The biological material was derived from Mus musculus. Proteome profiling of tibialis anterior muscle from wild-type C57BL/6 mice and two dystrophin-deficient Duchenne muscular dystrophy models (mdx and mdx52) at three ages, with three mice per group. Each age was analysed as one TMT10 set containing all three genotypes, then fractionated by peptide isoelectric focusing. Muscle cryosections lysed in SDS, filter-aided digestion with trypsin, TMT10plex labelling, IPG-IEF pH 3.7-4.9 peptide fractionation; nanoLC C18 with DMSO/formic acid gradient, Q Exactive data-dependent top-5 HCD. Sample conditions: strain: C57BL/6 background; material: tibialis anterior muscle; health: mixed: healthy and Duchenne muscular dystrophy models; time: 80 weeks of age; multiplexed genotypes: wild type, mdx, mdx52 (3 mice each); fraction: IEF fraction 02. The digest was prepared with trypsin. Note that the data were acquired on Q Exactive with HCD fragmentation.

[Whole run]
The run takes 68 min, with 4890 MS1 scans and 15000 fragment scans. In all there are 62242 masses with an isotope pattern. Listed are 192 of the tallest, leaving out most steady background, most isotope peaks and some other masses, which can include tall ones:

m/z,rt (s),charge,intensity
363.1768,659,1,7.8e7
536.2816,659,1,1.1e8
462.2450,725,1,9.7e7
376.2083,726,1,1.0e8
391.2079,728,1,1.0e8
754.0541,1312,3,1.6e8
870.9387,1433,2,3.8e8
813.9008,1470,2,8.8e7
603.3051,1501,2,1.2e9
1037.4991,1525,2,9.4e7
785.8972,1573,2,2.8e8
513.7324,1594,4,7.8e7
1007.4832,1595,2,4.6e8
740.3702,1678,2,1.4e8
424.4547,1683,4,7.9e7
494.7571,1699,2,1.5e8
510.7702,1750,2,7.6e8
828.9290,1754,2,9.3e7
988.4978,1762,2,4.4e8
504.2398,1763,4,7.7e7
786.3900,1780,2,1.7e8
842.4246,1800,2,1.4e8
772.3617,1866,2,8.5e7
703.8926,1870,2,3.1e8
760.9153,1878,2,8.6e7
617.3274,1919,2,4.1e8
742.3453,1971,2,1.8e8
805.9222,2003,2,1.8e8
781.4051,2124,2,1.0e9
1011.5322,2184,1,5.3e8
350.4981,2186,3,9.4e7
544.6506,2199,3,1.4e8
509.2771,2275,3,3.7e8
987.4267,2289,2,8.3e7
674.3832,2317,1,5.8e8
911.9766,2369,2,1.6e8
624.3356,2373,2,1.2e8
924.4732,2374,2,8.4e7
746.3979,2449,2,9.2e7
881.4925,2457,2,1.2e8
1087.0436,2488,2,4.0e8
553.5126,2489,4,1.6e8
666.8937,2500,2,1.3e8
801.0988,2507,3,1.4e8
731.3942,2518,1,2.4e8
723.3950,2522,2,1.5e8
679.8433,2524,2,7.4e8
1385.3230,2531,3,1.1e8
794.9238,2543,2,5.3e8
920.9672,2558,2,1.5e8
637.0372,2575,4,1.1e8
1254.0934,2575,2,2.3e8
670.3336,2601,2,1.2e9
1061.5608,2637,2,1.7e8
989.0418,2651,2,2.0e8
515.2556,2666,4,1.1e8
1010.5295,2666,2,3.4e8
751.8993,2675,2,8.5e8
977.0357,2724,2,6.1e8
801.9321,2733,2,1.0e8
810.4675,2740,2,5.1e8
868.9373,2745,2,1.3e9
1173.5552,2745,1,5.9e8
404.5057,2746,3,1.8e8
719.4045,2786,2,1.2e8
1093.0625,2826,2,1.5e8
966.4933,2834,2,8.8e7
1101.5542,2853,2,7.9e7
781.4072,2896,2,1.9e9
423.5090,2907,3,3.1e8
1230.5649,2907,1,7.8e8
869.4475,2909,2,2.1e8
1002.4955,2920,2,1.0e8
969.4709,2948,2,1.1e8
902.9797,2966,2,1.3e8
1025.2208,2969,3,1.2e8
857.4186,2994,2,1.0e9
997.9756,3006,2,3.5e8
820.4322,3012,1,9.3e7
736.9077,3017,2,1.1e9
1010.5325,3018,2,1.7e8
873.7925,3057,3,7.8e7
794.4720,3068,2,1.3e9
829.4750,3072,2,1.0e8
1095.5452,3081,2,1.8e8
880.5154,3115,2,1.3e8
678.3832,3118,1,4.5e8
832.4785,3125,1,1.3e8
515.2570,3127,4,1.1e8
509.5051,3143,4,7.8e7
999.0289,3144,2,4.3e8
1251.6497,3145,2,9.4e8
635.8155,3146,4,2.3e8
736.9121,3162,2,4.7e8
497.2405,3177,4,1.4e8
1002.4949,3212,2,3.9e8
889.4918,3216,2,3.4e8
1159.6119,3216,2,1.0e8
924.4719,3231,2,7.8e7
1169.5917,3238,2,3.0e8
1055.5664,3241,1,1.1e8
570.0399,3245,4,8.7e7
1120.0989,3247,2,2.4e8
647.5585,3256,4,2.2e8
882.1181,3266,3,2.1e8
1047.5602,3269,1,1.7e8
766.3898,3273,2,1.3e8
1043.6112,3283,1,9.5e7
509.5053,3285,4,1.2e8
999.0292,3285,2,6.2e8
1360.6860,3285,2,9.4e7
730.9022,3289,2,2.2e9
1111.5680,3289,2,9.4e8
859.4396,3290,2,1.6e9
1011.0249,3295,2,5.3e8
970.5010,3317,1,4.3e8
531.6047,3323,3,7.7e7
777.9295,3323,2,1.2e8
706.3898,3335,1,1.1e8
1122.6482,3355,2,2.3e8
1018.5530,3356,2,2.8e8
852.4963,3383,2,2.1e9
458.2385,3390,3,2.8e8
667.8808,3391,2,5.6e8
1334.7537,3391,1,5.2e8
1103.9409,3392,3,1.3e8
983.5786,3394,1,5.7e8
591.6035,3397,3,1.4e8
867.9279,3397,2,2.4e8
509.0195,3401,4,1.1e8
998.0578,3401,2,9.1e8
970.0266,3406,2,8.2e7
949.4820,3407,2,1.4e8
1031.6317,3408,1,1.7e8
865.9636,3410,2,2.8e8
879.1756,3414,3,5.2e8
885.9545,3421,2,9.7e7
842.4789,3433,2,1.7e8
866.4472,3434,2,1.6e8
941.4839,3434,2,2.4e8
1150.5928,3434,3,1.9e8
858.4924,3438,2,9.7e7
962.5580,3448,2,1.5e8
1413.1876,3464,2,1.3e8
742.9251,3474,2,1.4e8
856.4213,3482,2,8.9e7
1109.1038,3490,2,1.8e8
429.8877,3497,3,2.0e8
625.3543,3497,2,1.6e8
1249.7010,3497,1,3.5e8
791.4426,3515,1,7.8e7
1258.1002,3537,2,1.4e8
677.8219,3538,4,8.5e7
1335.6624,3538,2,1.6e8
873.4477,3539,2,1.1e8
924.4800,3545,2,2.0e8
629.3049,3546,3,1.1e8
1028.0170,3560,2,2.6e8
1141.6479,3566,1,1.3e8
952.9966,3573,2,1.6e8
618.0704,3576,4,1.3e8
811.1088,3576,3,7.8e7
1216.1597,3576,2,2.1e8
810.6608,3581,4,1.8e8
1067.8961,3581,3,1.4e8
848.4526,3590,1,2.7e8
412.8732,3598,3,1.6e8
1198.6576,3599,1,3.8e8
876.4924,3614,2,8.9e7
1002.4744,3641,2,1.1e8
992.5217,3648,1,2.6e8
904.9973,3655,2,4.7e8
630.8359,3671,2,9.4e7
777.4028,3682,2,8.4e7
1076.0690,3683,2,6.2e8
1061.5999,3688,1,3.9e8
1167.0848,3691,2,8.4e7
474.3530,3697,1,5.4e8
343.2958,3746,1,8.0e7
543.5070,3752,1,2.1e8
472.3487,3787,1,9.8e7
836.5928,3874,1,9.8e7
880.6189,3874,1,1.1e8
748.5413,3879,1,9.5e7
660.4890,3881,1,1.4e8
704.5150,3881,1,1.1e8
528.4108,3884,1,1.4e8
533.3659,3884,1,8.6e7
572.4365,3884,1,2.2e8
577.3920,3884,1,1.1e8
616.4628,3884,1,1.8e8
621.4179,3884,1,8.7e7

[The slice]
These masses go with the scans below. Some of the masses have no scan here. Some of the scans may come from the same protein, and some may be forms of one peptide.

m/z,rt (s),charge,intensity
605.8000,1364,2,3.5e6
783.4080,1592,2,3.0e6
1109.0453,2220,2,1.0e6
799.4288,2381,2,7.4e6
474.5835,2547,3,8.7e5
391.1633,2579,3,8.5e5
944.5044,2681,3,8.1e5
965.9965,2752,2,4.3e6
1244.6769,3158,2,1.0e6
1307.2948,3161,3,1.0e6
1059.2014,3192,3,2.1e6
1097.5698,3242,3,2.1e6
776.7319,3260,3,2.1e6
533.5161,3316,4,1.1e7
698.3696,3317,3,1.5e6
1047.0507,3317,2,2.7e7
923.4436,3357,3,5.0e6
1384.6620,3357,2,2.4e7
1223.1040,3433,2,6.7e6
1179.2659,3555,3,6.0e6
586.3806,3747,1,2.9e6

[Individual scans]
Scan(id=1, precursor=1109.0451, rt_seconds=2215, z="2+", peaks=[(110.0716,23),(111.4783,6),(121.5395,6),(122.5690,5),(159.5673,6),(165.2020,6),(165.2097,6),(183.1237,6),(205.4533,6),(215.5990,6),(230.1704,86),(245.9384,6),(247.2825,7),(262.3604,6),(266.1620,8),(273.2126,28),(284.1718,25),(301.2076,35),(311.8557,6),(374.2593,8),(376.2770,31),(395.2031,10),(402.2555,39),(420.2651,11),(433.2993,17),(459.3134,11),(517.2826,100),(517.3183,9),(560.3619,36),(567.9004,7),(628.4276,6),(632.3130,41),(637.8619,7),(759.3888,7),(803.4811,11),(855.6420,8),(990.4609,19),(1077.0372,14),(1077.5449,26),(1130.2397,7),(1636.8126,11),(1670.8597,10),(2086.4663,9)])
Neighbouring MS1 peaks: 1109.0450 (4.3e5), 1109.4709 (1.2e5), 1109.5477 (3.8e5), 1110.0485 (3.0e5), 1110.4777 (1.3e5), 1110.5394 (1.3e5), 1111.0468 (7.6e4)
Ion assignments: 517.28 (b(3)); 230.17 (whole tag); 632.31 (b(4)); 402.26 (b(2)); 560.36 (y(3)-CH4SO); 301.21 (b(1)); 376.28 (y(1)); 273.21 (a(1)); 990.46 (b(8)); 459.31 (y(2)-CH4SO); 803.48 (y(6)-CH4SO); 1636.81 (y(14)-CH4SO); 374.26 (a(2))
Candidate sequences:
* (+229.16)-ATN(+0.98)DVGSDTC(+57.02)VGSVTM(+15.99)K(+229.16) | likely

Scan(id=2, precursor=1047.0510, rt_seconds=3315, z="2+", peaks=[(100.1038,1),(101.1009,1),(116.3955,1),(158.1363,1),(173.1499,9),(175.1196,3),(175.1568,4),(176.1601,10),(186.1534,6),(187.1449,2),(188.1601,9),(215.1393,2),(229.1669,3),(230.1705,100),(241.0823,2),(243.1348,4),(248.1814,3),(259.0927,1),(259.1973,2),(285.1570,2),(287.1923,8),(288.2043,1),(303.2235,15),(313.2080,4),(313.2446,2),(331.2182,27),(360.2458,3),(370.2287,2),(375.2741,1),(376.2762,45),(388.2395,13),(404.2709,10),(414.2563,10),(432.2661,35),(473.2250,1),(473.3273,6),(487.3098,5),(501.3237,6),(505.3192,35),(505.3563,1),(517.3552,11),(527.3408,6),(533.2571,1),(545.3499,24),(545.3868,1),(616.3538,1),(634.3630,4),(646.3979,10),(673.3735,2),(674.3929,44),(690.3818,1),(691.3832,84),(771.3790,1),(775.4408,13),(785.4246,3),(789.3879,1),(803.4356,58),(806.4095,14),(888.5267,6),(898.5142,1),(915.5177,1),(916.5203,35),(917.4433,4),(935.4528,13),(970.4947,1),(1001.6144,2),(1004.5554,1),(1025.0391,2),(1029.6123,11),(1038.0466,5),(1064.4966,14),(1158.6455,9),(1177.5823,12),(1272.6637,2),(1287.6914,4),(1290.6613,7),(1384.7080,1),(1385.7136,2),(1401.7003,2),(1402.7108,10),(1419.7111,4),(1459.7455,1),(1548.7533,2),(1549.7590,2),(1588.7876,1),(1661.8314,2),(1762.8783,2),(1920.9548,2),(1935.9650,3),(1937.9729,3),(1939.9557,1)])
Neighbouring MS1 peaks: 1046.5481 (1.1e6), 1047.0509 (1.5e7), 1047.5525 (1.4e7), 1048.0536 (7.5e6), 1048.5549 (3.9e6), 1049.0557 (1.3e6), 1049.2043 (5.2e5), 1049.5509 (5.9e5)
Ion assignments: 230.17 (whole tag); 691.38 (y(4)); 803.44 (b(5)); 376.28 (y(1)); 674.39 (b(4)); 916.52 (b(6)); 432.27 (b(2)); 505.32 (y(2)); 331.22 (b(1)); 545.35 (b(3)); 303.22 (a(1)); 1064.50 (y(7)); 806.41 (y(5)); 935.45 (y(6)); 775.44 (a(5)); 1177.58 (y(8)); 1029.61 (b(7)); 517.36 (a(3)); 1402.71 (b(10)); 414.26 (b(2)-H2O); 404.27 (a(2)); 646.40 (a(4)); 1158.65 (b(8)); 1290.66 (y(9)); 888.53 (a(6)); 527.34 (b(3)-H2O); 1038.05 (parent-H2O++); 487.31 (y(2)-H2O); 1419.71 (y(10)); 243.13 (internal LE); 917.44 (y(6)-H2O); 1287.69 (b(9)); 634.36 (y(3)); 785.42 (b(5)-H2O); 241.08 (internal EE-H2O); 187.14 (internal TL-CO); 1401.70 (y(10)-H2O); 1549.76 (y(11) iso1); 673.37 (y(4)-H2O); 215.14 (internal TL); 1661.83 (y(12)); 1001.61 (a(7)); 1272.66 (y(9)-H2O); 1548.75 (y(11)); 1762.88 (y(13)); 1385.71 (b(10)-H2O iso1); 259.09 (internal EE); 1588.79 (b(12)); 1384.71 (b(10)-H2O); 1459.75 (b(11)); 473.23 (internal TLEE); 898.51 (b(6)-H2O); 789.39 (y(5)-NH3); 616.35 (y(3)-H2O)
Candidate sequences:
* (+229.16)-TTLEELLEEDGEEK(+229.16) | confident

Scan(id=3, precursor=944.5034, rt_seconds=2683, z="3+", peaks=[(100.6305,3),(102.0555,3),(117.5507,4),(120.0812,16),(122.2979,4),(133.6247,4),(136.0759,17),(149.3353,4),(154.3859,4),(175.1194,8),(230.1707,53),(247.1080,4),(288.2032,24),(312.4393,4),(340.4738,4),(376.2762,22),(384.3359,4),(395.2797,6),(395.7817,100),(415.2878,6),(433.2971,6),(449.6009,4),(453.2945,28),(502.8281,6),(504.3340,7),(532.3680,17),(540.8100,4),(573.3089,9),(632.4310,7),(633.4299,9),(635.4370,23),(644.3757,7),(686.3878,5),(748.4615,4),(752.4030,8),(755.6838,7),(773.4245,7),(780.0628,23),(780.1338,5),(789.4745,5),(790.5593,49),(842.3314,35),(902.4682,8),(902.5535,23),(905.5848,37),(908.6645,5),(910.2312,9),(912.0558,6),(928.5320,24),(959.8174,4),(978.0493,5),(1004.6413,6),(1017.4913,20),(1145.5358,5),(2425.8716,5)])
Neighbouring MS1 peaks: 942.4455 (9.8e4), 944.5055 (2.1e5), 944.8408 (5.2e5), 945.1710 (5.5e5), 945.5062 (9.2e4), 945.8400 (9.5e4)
Ion assignments: 395.78 (y(3)++); 230.17 (whole tag); 790.56 (y(3)); 905.58 (y(4)); 453.29 (y(4)++); 376.28 (y(1)); 1017.49 (b(6)); 136.08 (imm. Y); 120.08 (imm. F); 902.47 (b(5)); 773.42 (b(4)); 415.29 (internal GK(+229.16)); 502.83 (y(5)++); 1004.64 (y(5)); 102.06 (imm. E)
Candidate sequences:
* (+229.16)-DVTK(+100.02)EDQGEYSFVVDGK(+229.16)K(+229.16) | possible

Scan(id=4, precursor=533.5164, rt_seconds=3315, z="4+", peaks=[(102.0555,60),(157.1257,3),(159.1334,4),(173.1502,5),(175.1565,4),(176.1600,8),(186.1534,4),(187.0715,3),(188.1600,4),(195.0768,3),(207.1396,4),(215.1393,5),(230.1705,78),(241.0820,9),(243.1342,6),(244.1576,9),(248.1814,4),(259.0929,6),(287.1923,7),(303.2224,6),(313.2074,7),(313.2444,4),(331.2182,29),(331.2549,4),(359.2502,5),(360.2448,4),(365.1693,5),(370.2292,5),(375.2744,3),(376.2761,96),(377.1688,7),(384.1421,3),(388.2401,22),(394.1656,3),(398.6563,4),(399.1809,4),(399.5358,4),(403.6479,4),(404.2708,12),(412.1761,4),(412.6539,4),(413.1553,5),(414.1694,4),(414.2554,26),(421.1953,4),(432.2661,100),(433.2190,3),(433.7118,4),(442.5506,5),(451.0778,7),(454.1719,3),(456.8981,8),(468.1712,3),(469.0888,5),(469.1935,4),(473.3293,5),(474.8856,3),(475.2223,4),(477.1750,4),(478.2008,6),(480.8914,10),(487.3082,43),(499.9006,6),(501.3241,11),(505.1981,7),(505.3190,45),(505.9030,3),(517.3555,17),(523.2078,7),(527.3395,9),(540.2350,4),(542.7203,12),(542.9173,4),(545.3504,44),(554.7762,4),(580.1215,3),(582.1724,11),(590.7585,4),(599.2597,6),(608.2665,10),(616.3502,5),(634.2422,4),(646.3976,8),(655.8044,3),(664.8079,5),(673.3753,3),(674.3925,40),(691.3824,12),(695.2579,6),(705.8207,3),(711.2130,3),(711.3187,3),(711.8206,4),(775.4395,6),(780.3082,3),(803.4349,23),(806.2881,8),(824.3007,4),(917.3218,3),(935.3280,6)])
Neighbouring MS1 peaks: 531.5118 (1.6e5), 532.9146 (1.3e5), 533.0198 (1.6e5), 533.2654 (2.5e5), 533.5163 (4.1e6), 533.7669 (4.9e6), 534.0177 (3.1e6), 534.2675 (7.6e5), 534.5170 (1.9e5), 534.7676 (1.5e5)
Relative to scan 2, this peptide measures about 37.95 Da heavier. Recurring here: scan 2's b(1), b(2), b(3), b(4), b(5), y(1), y(2) and y(4).
Ion assignments: 432.27 (b(2)); 376.28 (y(1)); 230.17 (whole tag); 102.06 (imm. E); 505.32 (y(2)); 545.35 (b(3)); 487.31 (y(2)-H2O); 674.39 (b(4)); 331.22 (b(1)); 414.26 (b(2)-H2O); 803.43 (b(5)); 517.36 (a(3)); 691.38 (y(4)); 542.72 (y(7)-H2O++); 404.27 (a(2)); 608.27 (y(8)++); 527.34 (b(3)-H2O); 241.08 (internal EE-H2O); 244.16 (y(2)-H2O++); 646.40 (a(4)); 523.21 (internal LLEE(+37.95)); 478.20 (y(6)-H2O++); 259.09 (internal EE); 775.44 (a(5)); 303.22 (a(1)); 243.13 (internal LE); 599.26 (y(8)-H2O++); 664.81 (y(9)++); 215.14 (internal TL); 616.35 (y(3)-H2O); 359.25 (y(1)-NH3); 469.09 (internal EE(+37.95)DG); 673.38 (y(4)-H2O); 655.80 (y(9)-H2O++); 187.07 (internal GE)
Candidate sequences:
* (+229.16)-TTLEELLEEDGEEK(+229.16) plus a calcium ion in place of two protons (+37.947 Da), site not determined | probable

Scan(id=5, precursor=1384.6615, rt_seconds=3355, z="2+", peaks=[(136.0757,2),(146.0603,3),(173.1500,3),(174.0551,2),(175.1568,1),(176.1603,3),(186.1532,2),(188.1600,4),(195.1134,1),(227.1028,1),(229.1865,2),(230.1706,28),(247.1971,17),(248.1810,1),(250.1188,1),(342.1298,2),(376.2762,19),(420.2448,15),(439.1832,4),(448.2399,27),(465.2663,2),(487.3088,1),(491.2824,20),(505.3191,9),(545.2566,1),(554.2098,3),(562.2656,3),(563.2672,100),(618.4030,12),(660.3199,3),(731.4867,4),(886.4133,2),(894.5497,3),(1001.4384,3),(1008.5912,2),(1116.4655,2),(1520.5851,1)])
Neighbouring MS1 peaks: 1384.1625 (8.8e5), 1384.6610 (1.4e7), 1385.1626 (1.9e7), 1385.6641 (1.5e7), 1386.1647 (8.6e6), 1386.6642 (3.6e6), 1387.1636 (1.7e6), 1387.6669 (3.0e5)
Ion assignments: 563.27 (b(2)); 230.17 (whole tag); 448.24 (b(1)); 376.28 (y(1)); 420.24 (a(1)); 618.40 (y(3)); 505.32 (y(2)); 439.18 (internal DPPE); 731.49 (y(4)); 894.55 (y(5)); 660.32 (b(3)); 554.21 (internal PPEDD); 1001.44 (b(6)); 886.41 (b(5)); 1008.59 (y(6)); 136.08 (imm. Y); 1116.47 (b(7)); 342.13 (internal PED); 545.26 (b(2)-H2O); 227.10 (internal PE); 195.11 (internal PP); 487.31 (y(2)-H2O)
Candidate sequences:
* (+229.16)-W(+31.99)DPPEDDGGC(+57.02)EIQNYILEK(+229.16) | probable

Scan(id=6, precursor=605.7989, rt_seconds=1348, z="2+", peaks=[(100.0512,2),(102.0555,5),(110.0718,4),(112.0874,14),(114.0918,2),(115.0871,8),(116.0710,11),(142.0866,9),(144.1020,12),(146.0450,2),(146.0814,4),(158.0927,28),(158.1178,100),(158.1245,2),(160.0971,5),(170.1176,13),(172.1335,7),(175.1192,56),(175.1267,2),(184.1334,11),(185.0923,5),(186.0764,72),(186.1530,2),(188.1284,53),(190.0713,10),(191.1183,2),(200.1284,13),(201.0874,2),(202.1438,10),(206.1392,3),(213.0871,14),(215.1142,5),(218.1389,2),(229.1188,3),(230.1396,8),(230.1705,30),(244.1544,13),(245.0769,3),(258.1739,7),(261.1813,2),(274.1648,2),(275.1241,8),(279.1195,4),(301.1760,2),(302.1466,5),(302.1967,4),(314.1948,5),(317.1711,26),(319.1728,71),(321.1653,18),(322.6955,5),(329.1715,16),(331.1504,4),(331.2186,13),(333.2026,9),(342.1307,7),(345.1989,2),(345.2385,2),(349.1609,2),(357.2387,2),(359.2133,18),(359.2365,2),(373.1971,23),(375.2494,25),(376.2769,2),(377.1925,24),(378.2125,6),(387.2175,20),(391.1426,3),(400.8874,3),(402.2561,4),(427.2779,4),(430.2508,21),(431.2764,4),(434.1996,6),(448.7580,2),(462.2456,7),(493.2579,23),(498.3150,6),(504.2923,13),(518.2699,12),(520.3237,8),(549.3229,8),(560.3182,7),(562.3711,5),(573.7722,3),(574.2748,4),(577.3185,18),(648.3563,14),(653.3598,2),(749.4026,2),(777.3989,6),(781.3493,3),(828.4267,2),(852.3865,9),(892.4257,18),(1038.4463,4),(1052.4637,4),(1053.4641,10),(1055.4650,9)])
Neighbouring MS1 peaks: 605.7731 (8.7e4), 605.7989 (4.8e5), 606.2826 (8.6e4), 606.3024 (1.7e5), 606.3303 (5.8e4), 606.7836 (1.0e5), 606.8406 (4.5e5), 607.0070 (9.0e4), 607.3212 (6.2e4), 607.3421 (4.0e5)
Ion assignments: 319.17 (y(3)); 175.12 (y(1)); 230.17 (whole tag); 158.09 (y(1)-NH3); 430.25 (b(2)); 359.21 (b(1)); 577.32 (b(3)); 892.43 (b(6)); 648.36 (b(4)); 112.09 (imm. R-NH3); 331.22 (a(1)); 852.39 (y(8)); 549.32 (a(3)); 777.40 (b(5)); 434.20 (y(4)); 102.06 (imm. E); 215.11 (y(2)-NH3); 302.15 (y(3)-NH3); 402.26 (a(2)); 781.35 (y(7)); 749.40 (a(5))
Candidate sequences:
* (+229.16)-EAFAEDSGR | confident

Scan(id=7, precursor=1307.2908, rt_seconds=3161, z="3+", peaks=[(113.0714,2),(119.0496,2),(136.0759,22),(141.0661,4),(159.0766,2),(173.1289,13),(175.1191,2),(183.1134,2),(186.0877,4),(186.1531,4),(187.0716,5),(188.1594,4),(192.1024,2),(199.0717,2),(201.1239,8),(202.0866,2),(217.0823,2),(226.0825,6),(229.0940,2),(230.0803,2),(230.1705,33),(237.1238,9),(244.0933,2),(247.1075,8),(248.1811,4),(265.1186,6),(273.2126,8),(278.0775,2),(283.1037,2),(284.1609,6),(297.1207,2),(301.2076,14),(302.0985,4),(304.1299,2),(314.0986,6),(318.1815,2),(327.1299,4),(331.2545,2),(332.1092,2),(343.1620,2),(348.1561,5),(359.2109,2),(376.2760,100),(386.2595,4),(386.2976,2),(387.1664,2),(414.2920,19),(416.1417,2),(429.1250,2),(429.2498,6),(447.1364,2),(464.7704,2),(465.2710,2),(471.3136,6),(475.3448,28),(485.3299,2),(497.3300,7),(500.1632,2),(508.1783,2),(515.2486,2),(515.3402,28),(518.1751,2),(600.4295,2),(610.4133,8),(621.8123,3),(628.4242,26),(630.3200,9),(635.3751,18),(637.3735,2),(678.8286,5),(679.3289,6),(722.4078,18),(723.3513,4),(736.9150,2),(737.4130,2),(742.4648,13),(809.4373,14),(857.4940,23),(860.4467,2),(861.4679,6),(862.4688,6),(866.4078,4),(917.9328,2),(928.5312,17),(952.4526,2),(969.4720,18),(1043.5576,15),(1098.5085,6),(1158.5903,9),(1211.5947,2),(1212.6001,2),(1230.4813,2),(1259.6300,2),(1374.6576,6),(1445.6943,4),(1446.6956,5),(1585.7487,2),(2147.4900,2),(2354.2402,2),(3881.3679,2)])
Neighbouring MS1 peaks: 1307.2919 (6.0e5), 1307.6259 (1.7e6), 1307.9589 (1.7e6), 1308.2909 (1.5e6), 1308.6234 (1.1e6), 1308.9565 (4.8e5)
Ion assignments: 376.28 (y(1)); 230.17 (whole tag); 475.34 (y(2)); 515.34 (b(3)); 628.42 (b(4)); 857.49 (b(6)); 136.08 (imm. Y); 414.29 (b(2)); 969.47 (y(6)); 722.41 (y(4)); 635.38 (y(3)); 928.53 (b(7)); 1043.56 (b(8)); 809.44 (y(5)); 301.21 (b(1)); 173.13 (internal TV-CO); 742.46 (b(5)); 1158.59 (b(9)); 237.12 (internal TY-CO); 201.12 (internal TV); 247.11 (internal TY-H2O); 610.41 (b(4)-H2O); 273.21 (a(1)); 497.33 (b(3)-H2O); 1374.66 (b(11)); 226.08 (internal EN-H2O); 314.10 (internal DDT-H2O); 265.12 (internal TY); 1098.51 (y(7)); 1446.70 (b(12) iso1); 187.07 (internal DA); 1445.69 (b(12)); 302.10 (internal DAD); 141.07 (internal GT-H2O); 186.09 (internal NA); 386.30 (a(2)); 217.08 (internal DT); 159.08 (internal GT); 1585.75 (b(14)-H2O); 199.07 (internal DT-H2O); 600.43 (a(4)); 332.11 (internal DDT); 244.09 (internal EN); 343.16 (internal IND); 917.93 (y(14)-H2O++); 952.45 (y(6)-NH3); 447.14 (internal DDTD); 183.11 (internal TV-H2O); 1212.60 (y(8) iso1); 1211.59 (y(8)); 1259.63 (b(10)); 229.09 (internal NN); 416.14 (internal NDAD)
Candidate sequences:
* (+229.16)-ALTINDADDTDAGTYTVTVENANNLEC(+57.02)SSC(+57.02)VK(+229.16) | confident

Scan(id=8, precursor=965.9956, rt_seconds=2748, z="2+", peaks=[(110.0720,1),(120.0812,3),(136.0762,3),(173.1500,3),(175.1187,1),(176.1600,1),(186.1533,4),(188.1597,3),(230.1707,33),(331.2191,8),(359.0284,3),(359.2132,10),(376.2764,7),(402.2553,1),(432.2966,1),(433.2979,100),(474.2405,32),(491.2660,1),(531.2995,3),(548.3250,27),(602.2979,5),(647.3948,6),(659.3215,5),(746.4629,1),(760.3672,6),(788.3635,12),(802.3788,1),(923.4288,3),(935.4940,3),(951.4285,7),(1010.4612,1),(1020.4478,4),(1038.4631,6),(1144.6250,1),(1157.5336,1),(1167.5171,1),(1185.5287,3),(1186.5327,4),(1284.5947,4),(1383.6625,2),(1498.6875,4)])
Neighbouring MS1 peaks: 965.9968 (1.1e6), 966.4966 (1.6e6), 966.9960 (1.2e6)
Ion assignments: 433.30 (y(2)); 230.17 (whole tag); 474.24 (b(2)); 548.33 (y(3)); 788.36 (b(5)); 359.21 (b(1)); 331.22 (a(1)); 376.28 (y(1)); 951.43 (b(6)); 647.39 (y(4)); 1038.46 (b(7)); 760.37 (a(5)); 659.32 (b(4)); 602.30 (b(3)); 1284.59 (b(9)); 1498.69 (b(11)); 1020.45 (b(7)-H2O); 1186.53 (b(8) iso1); 120.08 (imm. F); 923.43 (a(6)); 1185.53 (b(8)); 531.30 (y(3)-NH3); 136.08 (imm. Y); 1383.66 (b(10)); 1167.52 (b(8)-H2O); 1157.53 (a(8)); 1010.46 (a(7)); 746.46 (y(5))
Candidate sequences:
* (+229.16)-EDQGEYSFVVDGK(+229.16) | confident

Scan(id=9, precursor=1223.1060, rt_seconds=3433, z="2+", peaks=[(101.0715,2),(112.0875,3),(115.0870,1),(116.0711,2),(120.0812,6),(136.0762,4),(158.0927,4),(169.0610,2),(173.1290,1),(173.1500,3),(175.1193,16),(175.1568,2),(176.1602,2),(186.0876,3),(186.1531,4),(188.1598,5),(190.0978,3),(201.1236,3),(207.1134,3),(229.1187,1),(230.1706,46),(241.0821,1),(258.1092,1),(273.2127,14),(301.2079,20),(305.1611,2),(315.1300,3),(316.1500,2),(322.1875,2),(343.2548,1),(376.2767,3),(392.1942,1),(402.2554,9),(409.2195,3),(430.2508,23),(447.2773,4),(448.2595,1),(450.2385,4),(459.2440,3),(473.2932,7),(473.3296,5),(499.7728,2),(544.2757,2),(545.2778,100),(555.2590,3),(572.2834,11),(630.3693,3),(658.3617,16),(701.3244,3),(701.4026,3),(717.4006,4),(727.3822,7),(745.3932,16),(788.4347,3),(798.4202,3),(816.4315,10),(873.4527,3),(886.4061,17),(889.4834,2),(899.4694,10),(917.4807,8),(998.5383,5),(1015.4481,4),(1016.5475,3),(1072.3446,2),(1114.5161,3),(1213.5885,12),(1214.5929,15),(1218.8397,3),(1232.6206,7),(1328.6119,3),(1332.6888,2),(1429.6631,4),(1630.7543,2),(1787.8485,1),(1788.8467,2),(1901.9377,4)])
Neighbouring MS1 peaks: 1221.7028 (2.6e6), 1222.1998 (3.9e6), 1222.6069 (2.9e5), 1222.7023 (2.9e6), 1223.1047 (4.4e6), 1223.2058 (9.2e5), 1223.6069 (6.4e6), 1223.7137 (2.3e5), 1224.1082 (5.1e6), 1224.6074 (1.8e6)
Ion assignments: 545.28 (b(3)); 230.17 (whole tag); 430.25 (b(2)); 301.21 (b(1)); 886.41 (y(7)); 658.36 (b(4)); 745.39 (b(5)); 175.12 (y(1)); 1214.59 (parent-NH3++); 273.21 (a(1)); 1213.59 (y(10)); 572.28 (y(4)); 816.43 (b(6)); 899.47 (b(7)-H2O); 402.26 (a(2)); 917.48 (b(7)); 1232.62 (b(10)); 727.38 (b(5)-H2O); 120.08 (imm. F); 998.54 (b(8)-H2O); 1429.66 (y(12)); 717.40 (a(5)); 158.09 (y(1)-NH3); 1015.45 (y(8)); 136.08 (imm. Y); 315.13 (internal EGQ); 1016.55 (b(8)); 409.22 (y(3)); 798.42 (b(6)-H2O); 201.12 (internal LS); 1114.52 (y(9)); 112.09 (imm. R-NH3); 1328.61 (y(11)); 701.32 (y(5)); 555.26 (y(4)-NH3); 788.43 (a(6)); 630.37 (a(4)); 186.09 (internal GQ); 889.48 (a(7)); 322.19 (y(2)); 1788.85 (y(16) iso1); 305.16 (y(2)-NH3); 316.15 (internal DLS); 101.07 (imm. Q); 392.19 (y(3)-NH3); 229.12 (internal DL); 258.11 (internal QE); 1787.85 (y(16)); 173.13 (internal LS-CO)
Candidate sequences:
* (+229.16)-AEDLSATVTDVVEGQEYSFR | confident

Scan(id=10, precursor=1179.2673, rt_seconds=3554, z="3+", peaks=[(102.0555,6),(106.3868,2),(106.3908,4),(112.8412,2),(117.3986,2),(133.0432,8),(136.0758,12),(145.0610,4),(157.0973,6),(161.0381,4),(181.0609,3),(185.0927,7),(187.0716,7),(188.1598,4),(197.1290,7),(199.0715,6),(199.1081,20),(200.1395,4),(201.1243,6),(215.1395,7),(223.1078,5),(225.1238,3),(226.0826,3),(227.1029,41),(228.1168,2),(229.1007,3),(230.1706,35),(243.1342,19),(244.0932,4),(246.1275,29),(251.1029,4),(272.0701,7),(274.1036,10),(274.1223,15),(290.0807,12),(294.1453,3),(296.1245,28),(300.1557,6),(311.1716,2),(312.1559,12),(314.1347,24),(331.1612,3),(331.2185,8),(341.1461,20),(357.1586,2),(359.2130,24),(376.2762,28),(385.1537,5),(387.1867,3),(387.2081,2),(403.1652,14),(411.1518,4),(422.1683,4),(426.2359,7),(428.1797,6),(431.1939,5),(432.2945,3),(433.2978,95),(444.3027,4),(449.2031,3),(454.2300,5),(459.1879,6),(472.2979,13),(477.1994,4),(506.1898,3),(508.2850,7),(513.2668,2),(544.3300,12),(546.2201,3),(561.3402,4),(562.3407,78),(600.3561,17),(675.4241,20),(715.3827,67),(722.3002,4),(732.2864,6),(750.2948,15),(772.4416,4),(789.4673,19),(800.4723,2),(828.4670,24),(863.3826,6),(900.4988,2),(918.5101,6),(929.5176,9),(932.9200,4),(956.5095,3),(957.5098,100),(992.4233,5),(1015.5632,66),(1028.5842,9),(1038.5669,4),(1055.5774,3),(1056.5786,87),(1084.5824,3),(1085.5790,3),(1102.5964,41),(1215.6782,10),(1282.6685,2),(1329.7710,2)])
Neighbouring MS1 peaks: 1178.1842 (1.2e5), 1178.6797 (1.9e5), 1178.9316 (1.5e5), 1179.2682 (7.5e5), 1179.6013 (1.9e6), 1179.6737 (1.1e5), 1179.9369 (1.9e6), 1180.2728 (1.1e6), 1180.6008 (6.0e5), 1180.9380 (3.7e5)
Ion assignments: 957.51 (b(6)); 433.30 (y(2)); 1056.58 (b(7)); 562.34 (y(3)); 715.38 (b(4)); 1015.56 (y(7)); 227.10 (internal PE); 1102.60 (y(8)); 230.17 (whole tag); 246.13 (internal C(+57.02)I-CO); 296.12 (internal PES-H2O); 376.28 (y(1)); 359.21 (b(1)); 828.47 (b(5)); 314.13 (internal PES); 341.15 (internal PEN); 675.42 (y(4)); 199.11 (internal PE-CO); 789.47 (y(5)); 243.13 (internal IE); 600.36 (b(3)); 274.12 (internal C(+57.02)I); 403.17 (internal LEC(+57.02)); 472.30 (b(2)); 544.33 (y(3)-H2O); 290.08 (internal EC(+57.02)); 136.08 (imm. Y); 274.10 (internal SGE); 1215.68 (y(9)); 1028.58 (a(7)); 929.52 (a(6)); 331.22 (a(1)); 133.04 (imm. C(cam)); 272.07 (internal EC(+57.02)-H2O); 185.09 (internal SP); 508.29 (y(7)++); 215.14 (internal IE-CO); 187.07 (internal GE); 197.13 (internal VP); 918.51 (y(6)); 157.10 (internal SP-CO); 300.16 (internal GEL); 102.06 (imm. E); 428.18 (internal SPEN); 201.12 (internal IS); 454.23 (internal PENI); 385.15 (internal LEC(+57.02)-H2O); 223.11 (internal SY-CO); 145.06 (internal SG); 477.20 (internal PESY); 444.30 (a(2)); 251.10 (internal SY); 244.09 (internal QD); 772.44 (y(5)-NH3); 1038.57 (b(7)-H2O); 1085.58 (y(8)-H2O iso1); 225.12 (internal IE-H2O); 387.19 (internal SGEL); 1084.58 (y(8)-H2O); 800.47 (a(5)); 1282.67 (b(9)); 900.50 (y(6)-H2O); 387.21 (internal C(+57.02)II)
Candidate sequences:
* (+229.16)-ELQDIEVPESYSGELEC(+57.02)IISPENIEGK(+229.16) | confident

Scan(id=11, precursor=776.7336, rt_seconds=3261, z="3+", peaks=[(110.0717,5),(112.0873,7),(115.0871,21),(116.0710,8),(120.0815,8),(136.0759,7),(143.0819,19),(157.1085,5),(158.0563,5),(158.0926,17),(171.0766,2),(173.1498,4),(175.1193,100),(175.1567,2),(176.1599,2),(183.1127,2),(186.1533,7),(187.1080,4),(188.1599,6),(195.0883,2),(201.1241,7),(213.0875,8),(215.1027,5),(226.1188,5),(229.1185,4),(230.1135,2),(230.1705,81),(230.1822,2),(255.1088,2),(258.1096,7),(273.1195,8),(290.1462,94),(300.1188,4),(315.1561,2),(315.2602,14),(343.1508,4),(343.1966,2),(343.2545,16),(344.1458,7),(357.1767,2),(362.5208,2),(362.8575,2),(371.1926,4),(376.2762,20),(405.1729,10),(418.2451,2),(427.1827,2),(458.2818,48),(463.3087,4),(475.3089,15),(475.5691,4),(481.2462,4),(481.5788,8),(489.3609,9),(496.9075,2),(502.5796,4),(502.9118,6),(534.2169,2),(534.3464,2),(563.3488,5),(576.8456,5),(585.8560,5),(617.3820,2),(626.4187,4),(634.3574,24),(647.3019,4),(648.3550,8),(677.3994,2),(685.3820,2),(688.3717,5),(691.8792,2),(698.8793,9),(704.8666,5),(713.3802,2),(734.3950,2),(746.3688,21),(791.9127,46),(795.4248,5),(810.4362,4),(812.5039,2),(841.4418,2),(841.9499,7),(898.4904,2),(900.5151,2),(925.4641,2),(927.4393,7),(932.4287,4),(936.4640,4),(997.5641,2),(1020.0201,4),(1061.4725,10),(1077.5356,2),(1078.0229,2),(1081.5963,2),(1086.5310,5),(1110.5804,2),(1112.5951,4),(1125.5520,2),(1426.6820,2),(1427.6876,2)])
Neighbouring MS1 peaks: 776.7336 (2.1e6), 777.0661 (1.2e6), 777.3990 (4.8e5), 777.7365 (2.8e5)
Ion assignments: 175.12 (y(1)); 290.15 (y(2)); 230.17 (whole tag); 458.28 (b(2)); 791.91 (b(9)++); 634.36 (b(6)++); 746.37 (y(6)); 158.09 (y(1)-NH3); 343.25 (b(1)); 315.26 (a(1)); 1061.47 (y(9)); 405.17 (y(3)); 698.88 (b(7)++); 648.36 (b(3)); 120.08 (imm. F); 273.12 (y(2)-NH3); 927.44 (y(13)-NH3++); 112.09 (imm. R-NH3); 157.11 (y(1)-H2O); 215.10 (internal DV); 795.42 (b(4)); 576.85 (b(5)++); 647.30 (y(5)); 1020.02 (b(13)++); 932.43 (y(8)); 187.11 (internal DV-CO); 810.44 (internal DW(+3.99)FK(+229.16)); 1077.54 (b(14)++); 534.22 (y(4)); 841.44 (b(10)++); 734.40 (b(8)++)
Candidate sequences:
* (+229.16)-IDW(+3.99)FK(+229.16)DEADVLEDDR | probable

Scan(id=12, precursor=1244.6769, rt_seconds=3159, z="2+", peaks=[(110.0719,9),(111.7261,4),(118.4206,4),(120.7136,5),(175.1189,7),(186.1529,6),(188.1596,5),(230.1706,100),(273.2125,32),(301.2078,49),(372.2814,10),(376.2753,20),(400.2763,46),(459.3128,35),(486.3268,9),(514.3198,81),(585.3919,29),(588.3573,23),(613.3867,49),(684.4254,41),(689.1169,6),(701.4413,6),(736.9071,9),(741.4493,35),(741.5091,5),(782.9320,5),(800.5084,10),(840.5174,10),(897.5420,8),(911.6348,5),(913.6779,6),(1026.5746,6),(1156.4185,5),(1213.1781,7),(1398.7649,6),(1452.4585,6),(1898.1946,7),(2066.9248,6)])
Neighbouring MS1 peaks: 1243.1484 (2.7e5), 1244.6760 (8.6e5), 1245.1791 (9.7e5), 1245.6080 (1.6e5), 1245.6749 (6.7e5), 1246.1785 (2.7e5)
Ion assignments: 230.17 (whole tag); 514.32 (b(3)); 301.21 (b(1)); 613.39 (b(4)); 400.28 (b(2)); 684.43 (b(5)); 459.31 (y(2)-CH4SO); 741.45 (b(6)); 273.21 (a(1)); 585.39 (a(4)); 588.36 (y(3)-CH4SO); 376.28 (y(1)); 840.52 (b(7)); 800.51 (y(5)-CH4SO); 372.28 (a(2)); 486.33 (a(3)); 897.54 (b(8)); 1398.76 (y(11)-CH4SO); 1026.57 (b(9)); 701.44 (y(4)-CH4SO)
Candidate sequences:
* (+229.16)-AVNVAGVGEPGEVTDVIEM(+15.99)K(+229.16) | confident

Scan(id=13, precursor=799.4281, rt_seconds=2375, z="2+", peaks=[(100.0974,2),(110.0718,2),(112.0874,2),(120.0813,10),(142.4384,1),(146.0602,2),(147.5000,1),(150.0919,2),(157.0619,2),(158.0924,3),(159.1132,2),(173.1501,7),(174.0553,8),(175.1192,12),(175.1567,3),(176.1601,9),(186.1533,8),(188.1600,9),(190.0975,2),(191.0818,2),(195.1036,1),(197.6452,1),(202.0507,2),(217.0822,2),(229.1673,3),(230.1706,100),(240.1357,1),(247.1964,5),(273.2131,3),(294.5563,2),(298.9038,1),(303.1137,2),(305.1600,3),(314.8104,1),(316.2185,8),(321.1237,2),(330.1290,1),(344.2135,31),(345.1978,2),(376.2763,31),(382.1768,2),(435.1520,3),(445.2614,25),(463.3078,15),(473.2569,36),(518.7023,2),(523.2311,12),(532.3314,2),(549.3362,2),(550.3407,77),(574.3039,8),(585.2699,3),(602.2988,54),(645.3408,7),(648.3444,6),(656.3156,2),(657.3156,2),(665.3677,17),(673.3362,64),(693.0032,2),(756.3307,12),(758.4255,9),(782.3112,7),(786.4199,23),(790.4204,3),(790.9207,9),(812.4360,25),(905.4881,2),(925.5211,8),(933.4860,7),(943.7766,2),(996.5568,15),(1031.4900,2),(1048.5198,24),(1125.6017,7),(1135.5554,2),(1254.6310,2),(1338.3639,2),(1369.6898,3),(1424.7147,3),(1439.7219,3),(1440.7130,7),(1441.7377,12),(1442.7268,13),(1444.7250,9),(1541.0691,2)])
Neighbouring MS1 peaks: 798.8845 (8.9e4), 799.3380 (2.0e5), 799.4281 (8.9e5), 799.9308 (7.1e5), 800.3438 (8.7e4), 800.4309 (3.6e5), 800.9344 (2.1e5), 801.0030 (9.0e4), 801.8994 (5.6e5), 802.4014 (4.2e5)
Ion assignments: 230.17 (whole tag); 550.34 (y(3)); 673.34 (b(4)); 602.30 (b(3)); 473.26 (b(2)); 344.21 (b(1)); 376.28 (y(1)); 445.26 (a(2)); 812.44 (y(5)); 1048.52 (b(7)); 786.42 (b(5)); 665.37 (y(4)); 996.56 (y(7)); 463.31 (y(2)); 120.08 (imm. F); 790.92 (parent-NH3++); 758.43 (a(5)); 316.22 (a(1)); 574.30 (a(3)); 925.52 (y(6)); 1125.60 (y(8)); 645.34 (a(4)); 933.49 (b(6)); 648.34 (y(4)-NH3); 585.27 (b(3)-NH3); 790.42 (parent-H2O++); 1031.49 (b(7)-NH3); 905.49 (a(6)); 1135.56 (b(8)); 656.32 (b(4)-NH3); 532.33 (y(3)-H2O); 330.13 (internal EEA)
Candidate sequences:
* (+229.16)-NEEAIFDSSK(+229.16) | confident

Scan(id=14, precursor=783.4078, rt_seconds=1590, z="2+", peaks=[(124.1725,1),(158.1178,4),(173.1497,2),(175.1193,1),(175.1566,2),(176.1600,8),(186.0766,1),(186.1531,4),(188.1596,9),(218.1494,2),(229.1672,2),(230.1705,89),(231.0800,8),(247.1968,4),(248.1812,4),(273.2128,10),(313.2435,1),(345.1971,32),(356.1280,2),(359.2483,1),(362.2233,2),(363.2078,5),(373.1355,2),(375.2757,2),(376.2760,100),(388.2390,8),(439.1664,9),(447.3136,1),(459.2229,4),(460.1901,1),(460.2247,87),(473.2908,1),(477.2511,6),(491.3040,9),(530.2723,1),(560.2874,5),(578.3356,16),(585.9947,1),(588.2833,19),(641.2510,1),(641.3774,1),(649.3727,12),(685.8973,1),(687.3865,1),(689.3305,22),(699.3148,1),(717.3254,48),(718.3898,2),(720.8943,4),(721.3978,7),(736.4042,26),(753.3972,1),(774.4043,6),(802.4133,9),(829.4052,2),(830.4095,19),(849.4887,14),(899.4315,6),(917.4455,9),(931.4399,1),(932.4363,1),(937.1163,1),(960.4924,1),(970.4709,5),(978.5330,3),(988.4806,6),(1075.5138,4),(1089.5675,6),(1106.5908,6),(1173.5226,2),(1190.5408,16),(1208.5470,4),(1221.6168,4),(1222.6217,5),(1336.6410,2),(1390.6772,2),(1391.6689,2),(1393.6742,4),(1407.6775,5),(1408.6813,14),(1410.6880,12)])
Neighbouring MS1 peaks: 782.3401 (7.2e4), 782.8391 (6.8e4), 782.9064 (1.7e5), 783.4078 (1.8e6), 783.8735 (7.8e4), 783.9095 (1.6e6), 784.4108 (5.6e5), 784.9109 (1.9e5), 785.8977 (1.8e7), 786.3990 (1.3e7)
Ion assignments: 376.28 (y(1)); 230.17 (whole tag); 460.22 (b(2)); 717.33 (b(4)); 345.20 (b(1)); 736.40 (y(5)); 689.33 (a(4)); 830.41 (b(5)); 588.28 (b(3)); 1190.54 (b(9)); 578.34 (y(3)); 849.49 (y(6)); 649.37 (y(4)); 802.41 (a(5)); 491.30 (y(2)); 917.45 (b(6)); 1089.57 (y(8)-NH3); 774.40 (parent-H2O++); 899.43 (b(6)-H2O); 1106.59 (y(8)); 988.48 (b(7)); 560.29 (a(3)); 970.47 (b(7)-H2O); 1222.62 (y(9) iso1); 1221.62 (y(9)); 1075.51 (b(8)); 978.53 (y(7)); 1173.52 (b(9)-NH3); 718.39 (y(5)-H2O); 373.14 (internal DQE); 359.25 (y(1)-NH3); 473.29 (y(2)-H2O); 699.31 (b(4)-H2O)
Candidate sequences:
* (+229.16)-DDQEISASDK(+229.16) | confident

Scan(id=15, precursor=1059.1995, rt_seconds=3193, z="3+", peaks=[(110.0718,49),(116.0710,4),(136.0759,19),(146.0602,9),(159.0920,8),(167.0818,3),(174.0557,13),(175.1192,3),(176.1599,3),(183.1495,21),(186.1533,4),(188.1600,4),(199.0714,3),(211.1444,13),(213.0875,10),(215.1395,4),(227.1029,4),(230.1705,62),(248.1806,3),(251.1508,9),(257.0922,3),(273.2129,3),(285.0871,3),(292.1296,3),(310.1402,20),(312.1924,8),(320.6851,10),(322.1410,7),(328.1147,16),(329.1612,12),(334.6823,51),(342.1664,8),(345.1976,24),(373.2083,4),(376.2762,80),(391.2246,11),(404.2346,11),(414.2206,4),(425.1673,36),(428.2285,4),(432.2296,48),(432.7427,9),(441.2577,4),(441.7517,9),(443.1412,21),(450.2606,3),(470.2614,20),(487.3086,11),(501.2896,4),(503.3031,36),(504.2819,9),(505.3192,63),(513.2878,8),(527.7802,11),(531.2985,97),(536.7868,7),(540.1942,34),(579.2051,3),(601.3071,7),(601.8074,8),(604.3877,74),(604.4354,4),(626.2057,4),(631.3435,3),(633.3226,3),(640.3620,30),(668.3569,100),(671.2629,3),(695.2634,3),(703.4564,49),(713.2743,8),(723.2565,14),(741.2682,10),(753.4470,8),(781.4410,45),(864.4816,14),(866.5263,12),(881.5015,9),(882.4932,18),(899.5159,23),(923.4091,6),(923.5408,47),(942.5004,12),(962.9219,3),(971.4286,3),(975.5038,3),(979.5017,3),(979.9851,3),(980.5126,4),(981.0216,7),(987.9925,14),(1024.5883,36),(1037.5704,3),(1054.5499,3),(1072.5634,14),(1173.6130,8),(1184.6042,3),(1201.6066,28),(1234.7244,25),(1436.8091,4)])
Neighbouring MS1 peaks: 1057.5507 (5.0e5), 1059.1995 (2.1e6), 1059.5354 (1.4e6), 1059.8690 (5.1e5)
Ion assignments: 668.36 (b(4)); 531.30 (b(3)); 376.28 (y(1)); 604.39 (y(3)); 505.32 (y(2)); 230.17 (whole tag); 334.68 (b(4)++); 110.07 (imm. H); 703.46 (y(4)); 432.23 (b(2)); 923.54 (y(6)); 781.44 (b(5)); 425.17 (internal PPDD); 503.30 (a(3)); 1024.59 (y(7)); 540.19 (internal PPDDD); 640.36 (a(4)); 1201.61 (b(8)); 1234.72 (y(9)); 345.20 (b(1)); 183.15 (internal PL-CO); 443.14 (internal PDDD); 310.14 (internal PPD); 136.08 (imm. Y); 882.49 (b(6)); 328.11 (internal PDD); 864.48 (b(6)-H2O); 987.99 (y(17)++); 1072.56 (b(7)); 211.14 (internal PL); 866.53 (y(5)); 391.22 (b(5)++); 404.23 (a(2)); 527.78 (b(7)-H2O++); 487.31 (y(2)-H2O); 213.09 (internal PD); 441.75 (b(6)++); 432.74 (b(6)-H2O++); 251.15 (internal HL); 504.28 (y(7)-NH3++); 1173.61 (a(8)); 753.45 (a(5)); 312.19 (internal PLT); 513.29 (b(3)-H2O); 159.09 (imm. W); 601.81 (b(8)++ iso1); 601.31 (b(8)++); 322.14 (internal TGY); 536.79 (b(7)++); 215.14 (internal LT); 414.22 (b(2)-H2O); 227.10 (internal EP); 631.34 (internal PLTGYV); 1054.55 (b(7)-H2O); 292.13 (internal TW(+3.99))
Candidate sequences:
* (+229.16)-DSVHLTW(+3.99)EPPDDDGGSPLTGYVVEK(+229.16) | probable

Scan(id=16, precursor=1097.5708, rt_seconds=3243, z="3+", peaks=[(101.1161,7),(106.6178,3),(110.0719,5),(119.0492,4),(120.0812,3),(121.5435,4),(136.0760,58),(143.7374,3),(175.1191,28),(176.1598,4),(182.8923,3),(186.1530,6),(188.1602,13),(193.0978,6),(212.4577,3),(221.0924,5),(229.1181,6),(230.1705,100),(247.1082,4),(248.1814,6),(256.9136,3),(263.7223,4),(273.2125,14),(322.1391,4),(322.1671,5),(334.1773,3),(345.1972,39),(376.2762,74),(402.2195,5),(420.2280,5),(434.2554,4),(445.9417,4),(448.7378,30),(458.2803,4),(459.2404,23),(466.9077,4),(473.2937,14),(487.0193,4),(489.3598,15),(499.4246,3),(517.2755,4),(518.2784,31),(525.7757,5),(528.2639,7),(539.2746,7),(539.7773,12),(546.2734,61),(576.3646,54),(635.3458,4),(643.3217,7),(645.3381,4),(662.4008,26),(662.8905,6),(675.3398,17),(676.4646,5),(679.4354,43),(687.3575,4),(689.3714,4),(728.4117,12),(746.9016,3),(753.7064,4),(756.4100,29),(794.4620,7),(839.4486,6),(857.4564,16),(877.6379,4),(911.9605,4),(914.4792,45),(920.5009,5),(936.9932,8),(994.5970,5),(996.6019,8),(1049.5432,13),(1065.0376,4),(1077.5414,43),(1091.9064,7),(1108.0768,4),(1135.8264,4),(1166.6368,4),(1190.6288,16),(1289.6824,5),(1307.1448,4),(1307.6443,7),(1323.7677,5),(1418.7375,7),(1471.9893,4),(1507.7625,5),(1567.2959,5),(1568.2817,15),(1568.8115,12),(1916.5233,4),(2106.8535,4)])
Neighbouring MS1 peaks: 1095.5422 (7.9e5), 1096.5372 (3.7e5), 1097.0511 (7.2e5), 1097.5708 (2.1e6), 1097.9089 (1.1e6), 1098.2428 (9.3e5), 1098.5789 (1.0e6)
Ion assignments: 230.17 (whole tag); 376.28 (y(1)); 546.27 (b(4)); 136.08 (imm. Y); 576.36 (y(5)++); 914.48 (b(8)); 1077.54 (b(9)); 679.44 (y(3)); 345.20 (b(1)); 518.28 (a(4)); 756.41 (b(6)); 459.24 (b(3)); 1190.63 (b(10)); 857.46 (b(7)); 489.36 (y(2)); 473.29 (internal DK(+229.16)); 1049.54 (a(9)); 728.41 (a(6)); 936.99 (y(11)++); 1418.74 (b(12)); 528.26 (b(4)-H2O); 1091.91 (parent-NH3+++); 794.46 (y(4)); 643.32 (b(5)); 839.45 (b(7)-H2O); 229.12 (internal VE); 193.10 (internal GY-CO); 1323.77 (y(7)); 402.22 (b(2)); 221.09 (internal GY); 322.14 (internal TGY); 645.34 (internal GDK(+229.16)D); 334.18 (internal GYL)
Candidate sequences:
* (+229.16)-DGGSPITGYLVEYQEEGDK(+229.16)DW(+3.99)IK(+229.16) | probable

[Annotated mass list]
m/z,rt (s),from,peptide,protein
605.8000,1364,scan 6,(+229.16)-EAFAEDSGR,Ttn
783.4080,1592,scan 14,(+229.16)-DDQEISASDK(+229.16),Ttn
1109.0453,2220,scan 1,(+229.16)-ATN(+0.98)DVGSDTC(+57.02)VGSVTM(+15.99)K(+229.16) (uncertain),"Ttn, if the peptide is right"
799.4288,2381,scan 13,(+229.16)-NEEAIFDSSK(+229.16),Ttn
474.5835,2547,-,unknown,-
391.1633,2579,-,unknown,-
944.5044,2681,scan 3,(+229.16)-DVTK(+100.02)EDQGEYSFVVDGK(+229.16)K(+229.16) (only a guess),"Ttn, if the peptide is right"
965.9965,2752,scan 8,(+229.16)-EDQGEYSFVVDGK(+229.16),Ttn
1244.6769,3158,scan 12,(+229.16)-AVNVAGVGEPGEVTDVIEM(+15.99)K(+229.16),Ttn
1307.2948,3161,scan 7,(+229.16)-ALTINDADDTDAGTYTVTVENANNLEC(+57.02)SSC(+57.02)VK(+229.16),Ttn
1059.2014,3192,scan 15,(+229.16)-DSVHLTW(+3.99)EPPDDDGGSPLTGYVVEK(+229.16),Ttn
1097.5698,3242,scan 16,(+229.16)-DGGSPITGYLVEYQEEGDK(+229.16)DW(+3.99)IK(+229.16),Ttn
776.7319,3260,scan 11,(+229.16)-IDW(+3.99)FK(+229.16)DEADVLEDDR,Ttn
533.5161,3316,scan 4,"(+229.16)-TTLEELLEEDGEEK(+229.16) plus a calcium ion in place of two protons (+37.947 Da), site not determined",Ttn
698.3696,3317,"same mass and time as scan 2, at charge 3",(+229.16)-TTLEELLEEDGEEK(+229.16),Ttn
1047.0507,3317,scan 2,(+229.16)-TTLEELLEEDGEEK(+229.16),Ttn
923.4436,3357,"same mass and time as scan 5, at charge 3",(+229.16)-W(+31.99)DPPEDDGGC(+57.02)EIQNYILEK(+229.16),Ttn
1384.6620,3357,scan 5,(+229.16)-W(+31.99)DPPEDDGGC(+57.02)EIQNYILEK(+229.16),Ttn
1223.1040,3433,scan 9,(+229.16)-AEDLSATVTDVVEGQEYSFR,Ttn
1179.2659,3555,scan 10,(+229.16)-ELQDIEVPESYSGELEC(+57.02)IISPENIEGK(+229.16),Ttn
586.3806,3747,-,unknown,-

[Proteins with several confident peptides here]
- Scans 2, 4, 5, 6, 7, 8, 9, 10, 11, 12, 13, 14, 15 and 16: 13 peptides of Titin (Ttn, A2ASS6). These scans cover residues 1007-1015, 1267-1280, 2278-2304, 2337-2349, 5599-5608, 13057-13088, 14464-14473, 15034-15053, 15291-15315, 18286-18305, 18639-18653, 19225-19247 and 20106-20124 of its 35213 residues. Scans 1 and 3 may belong here too.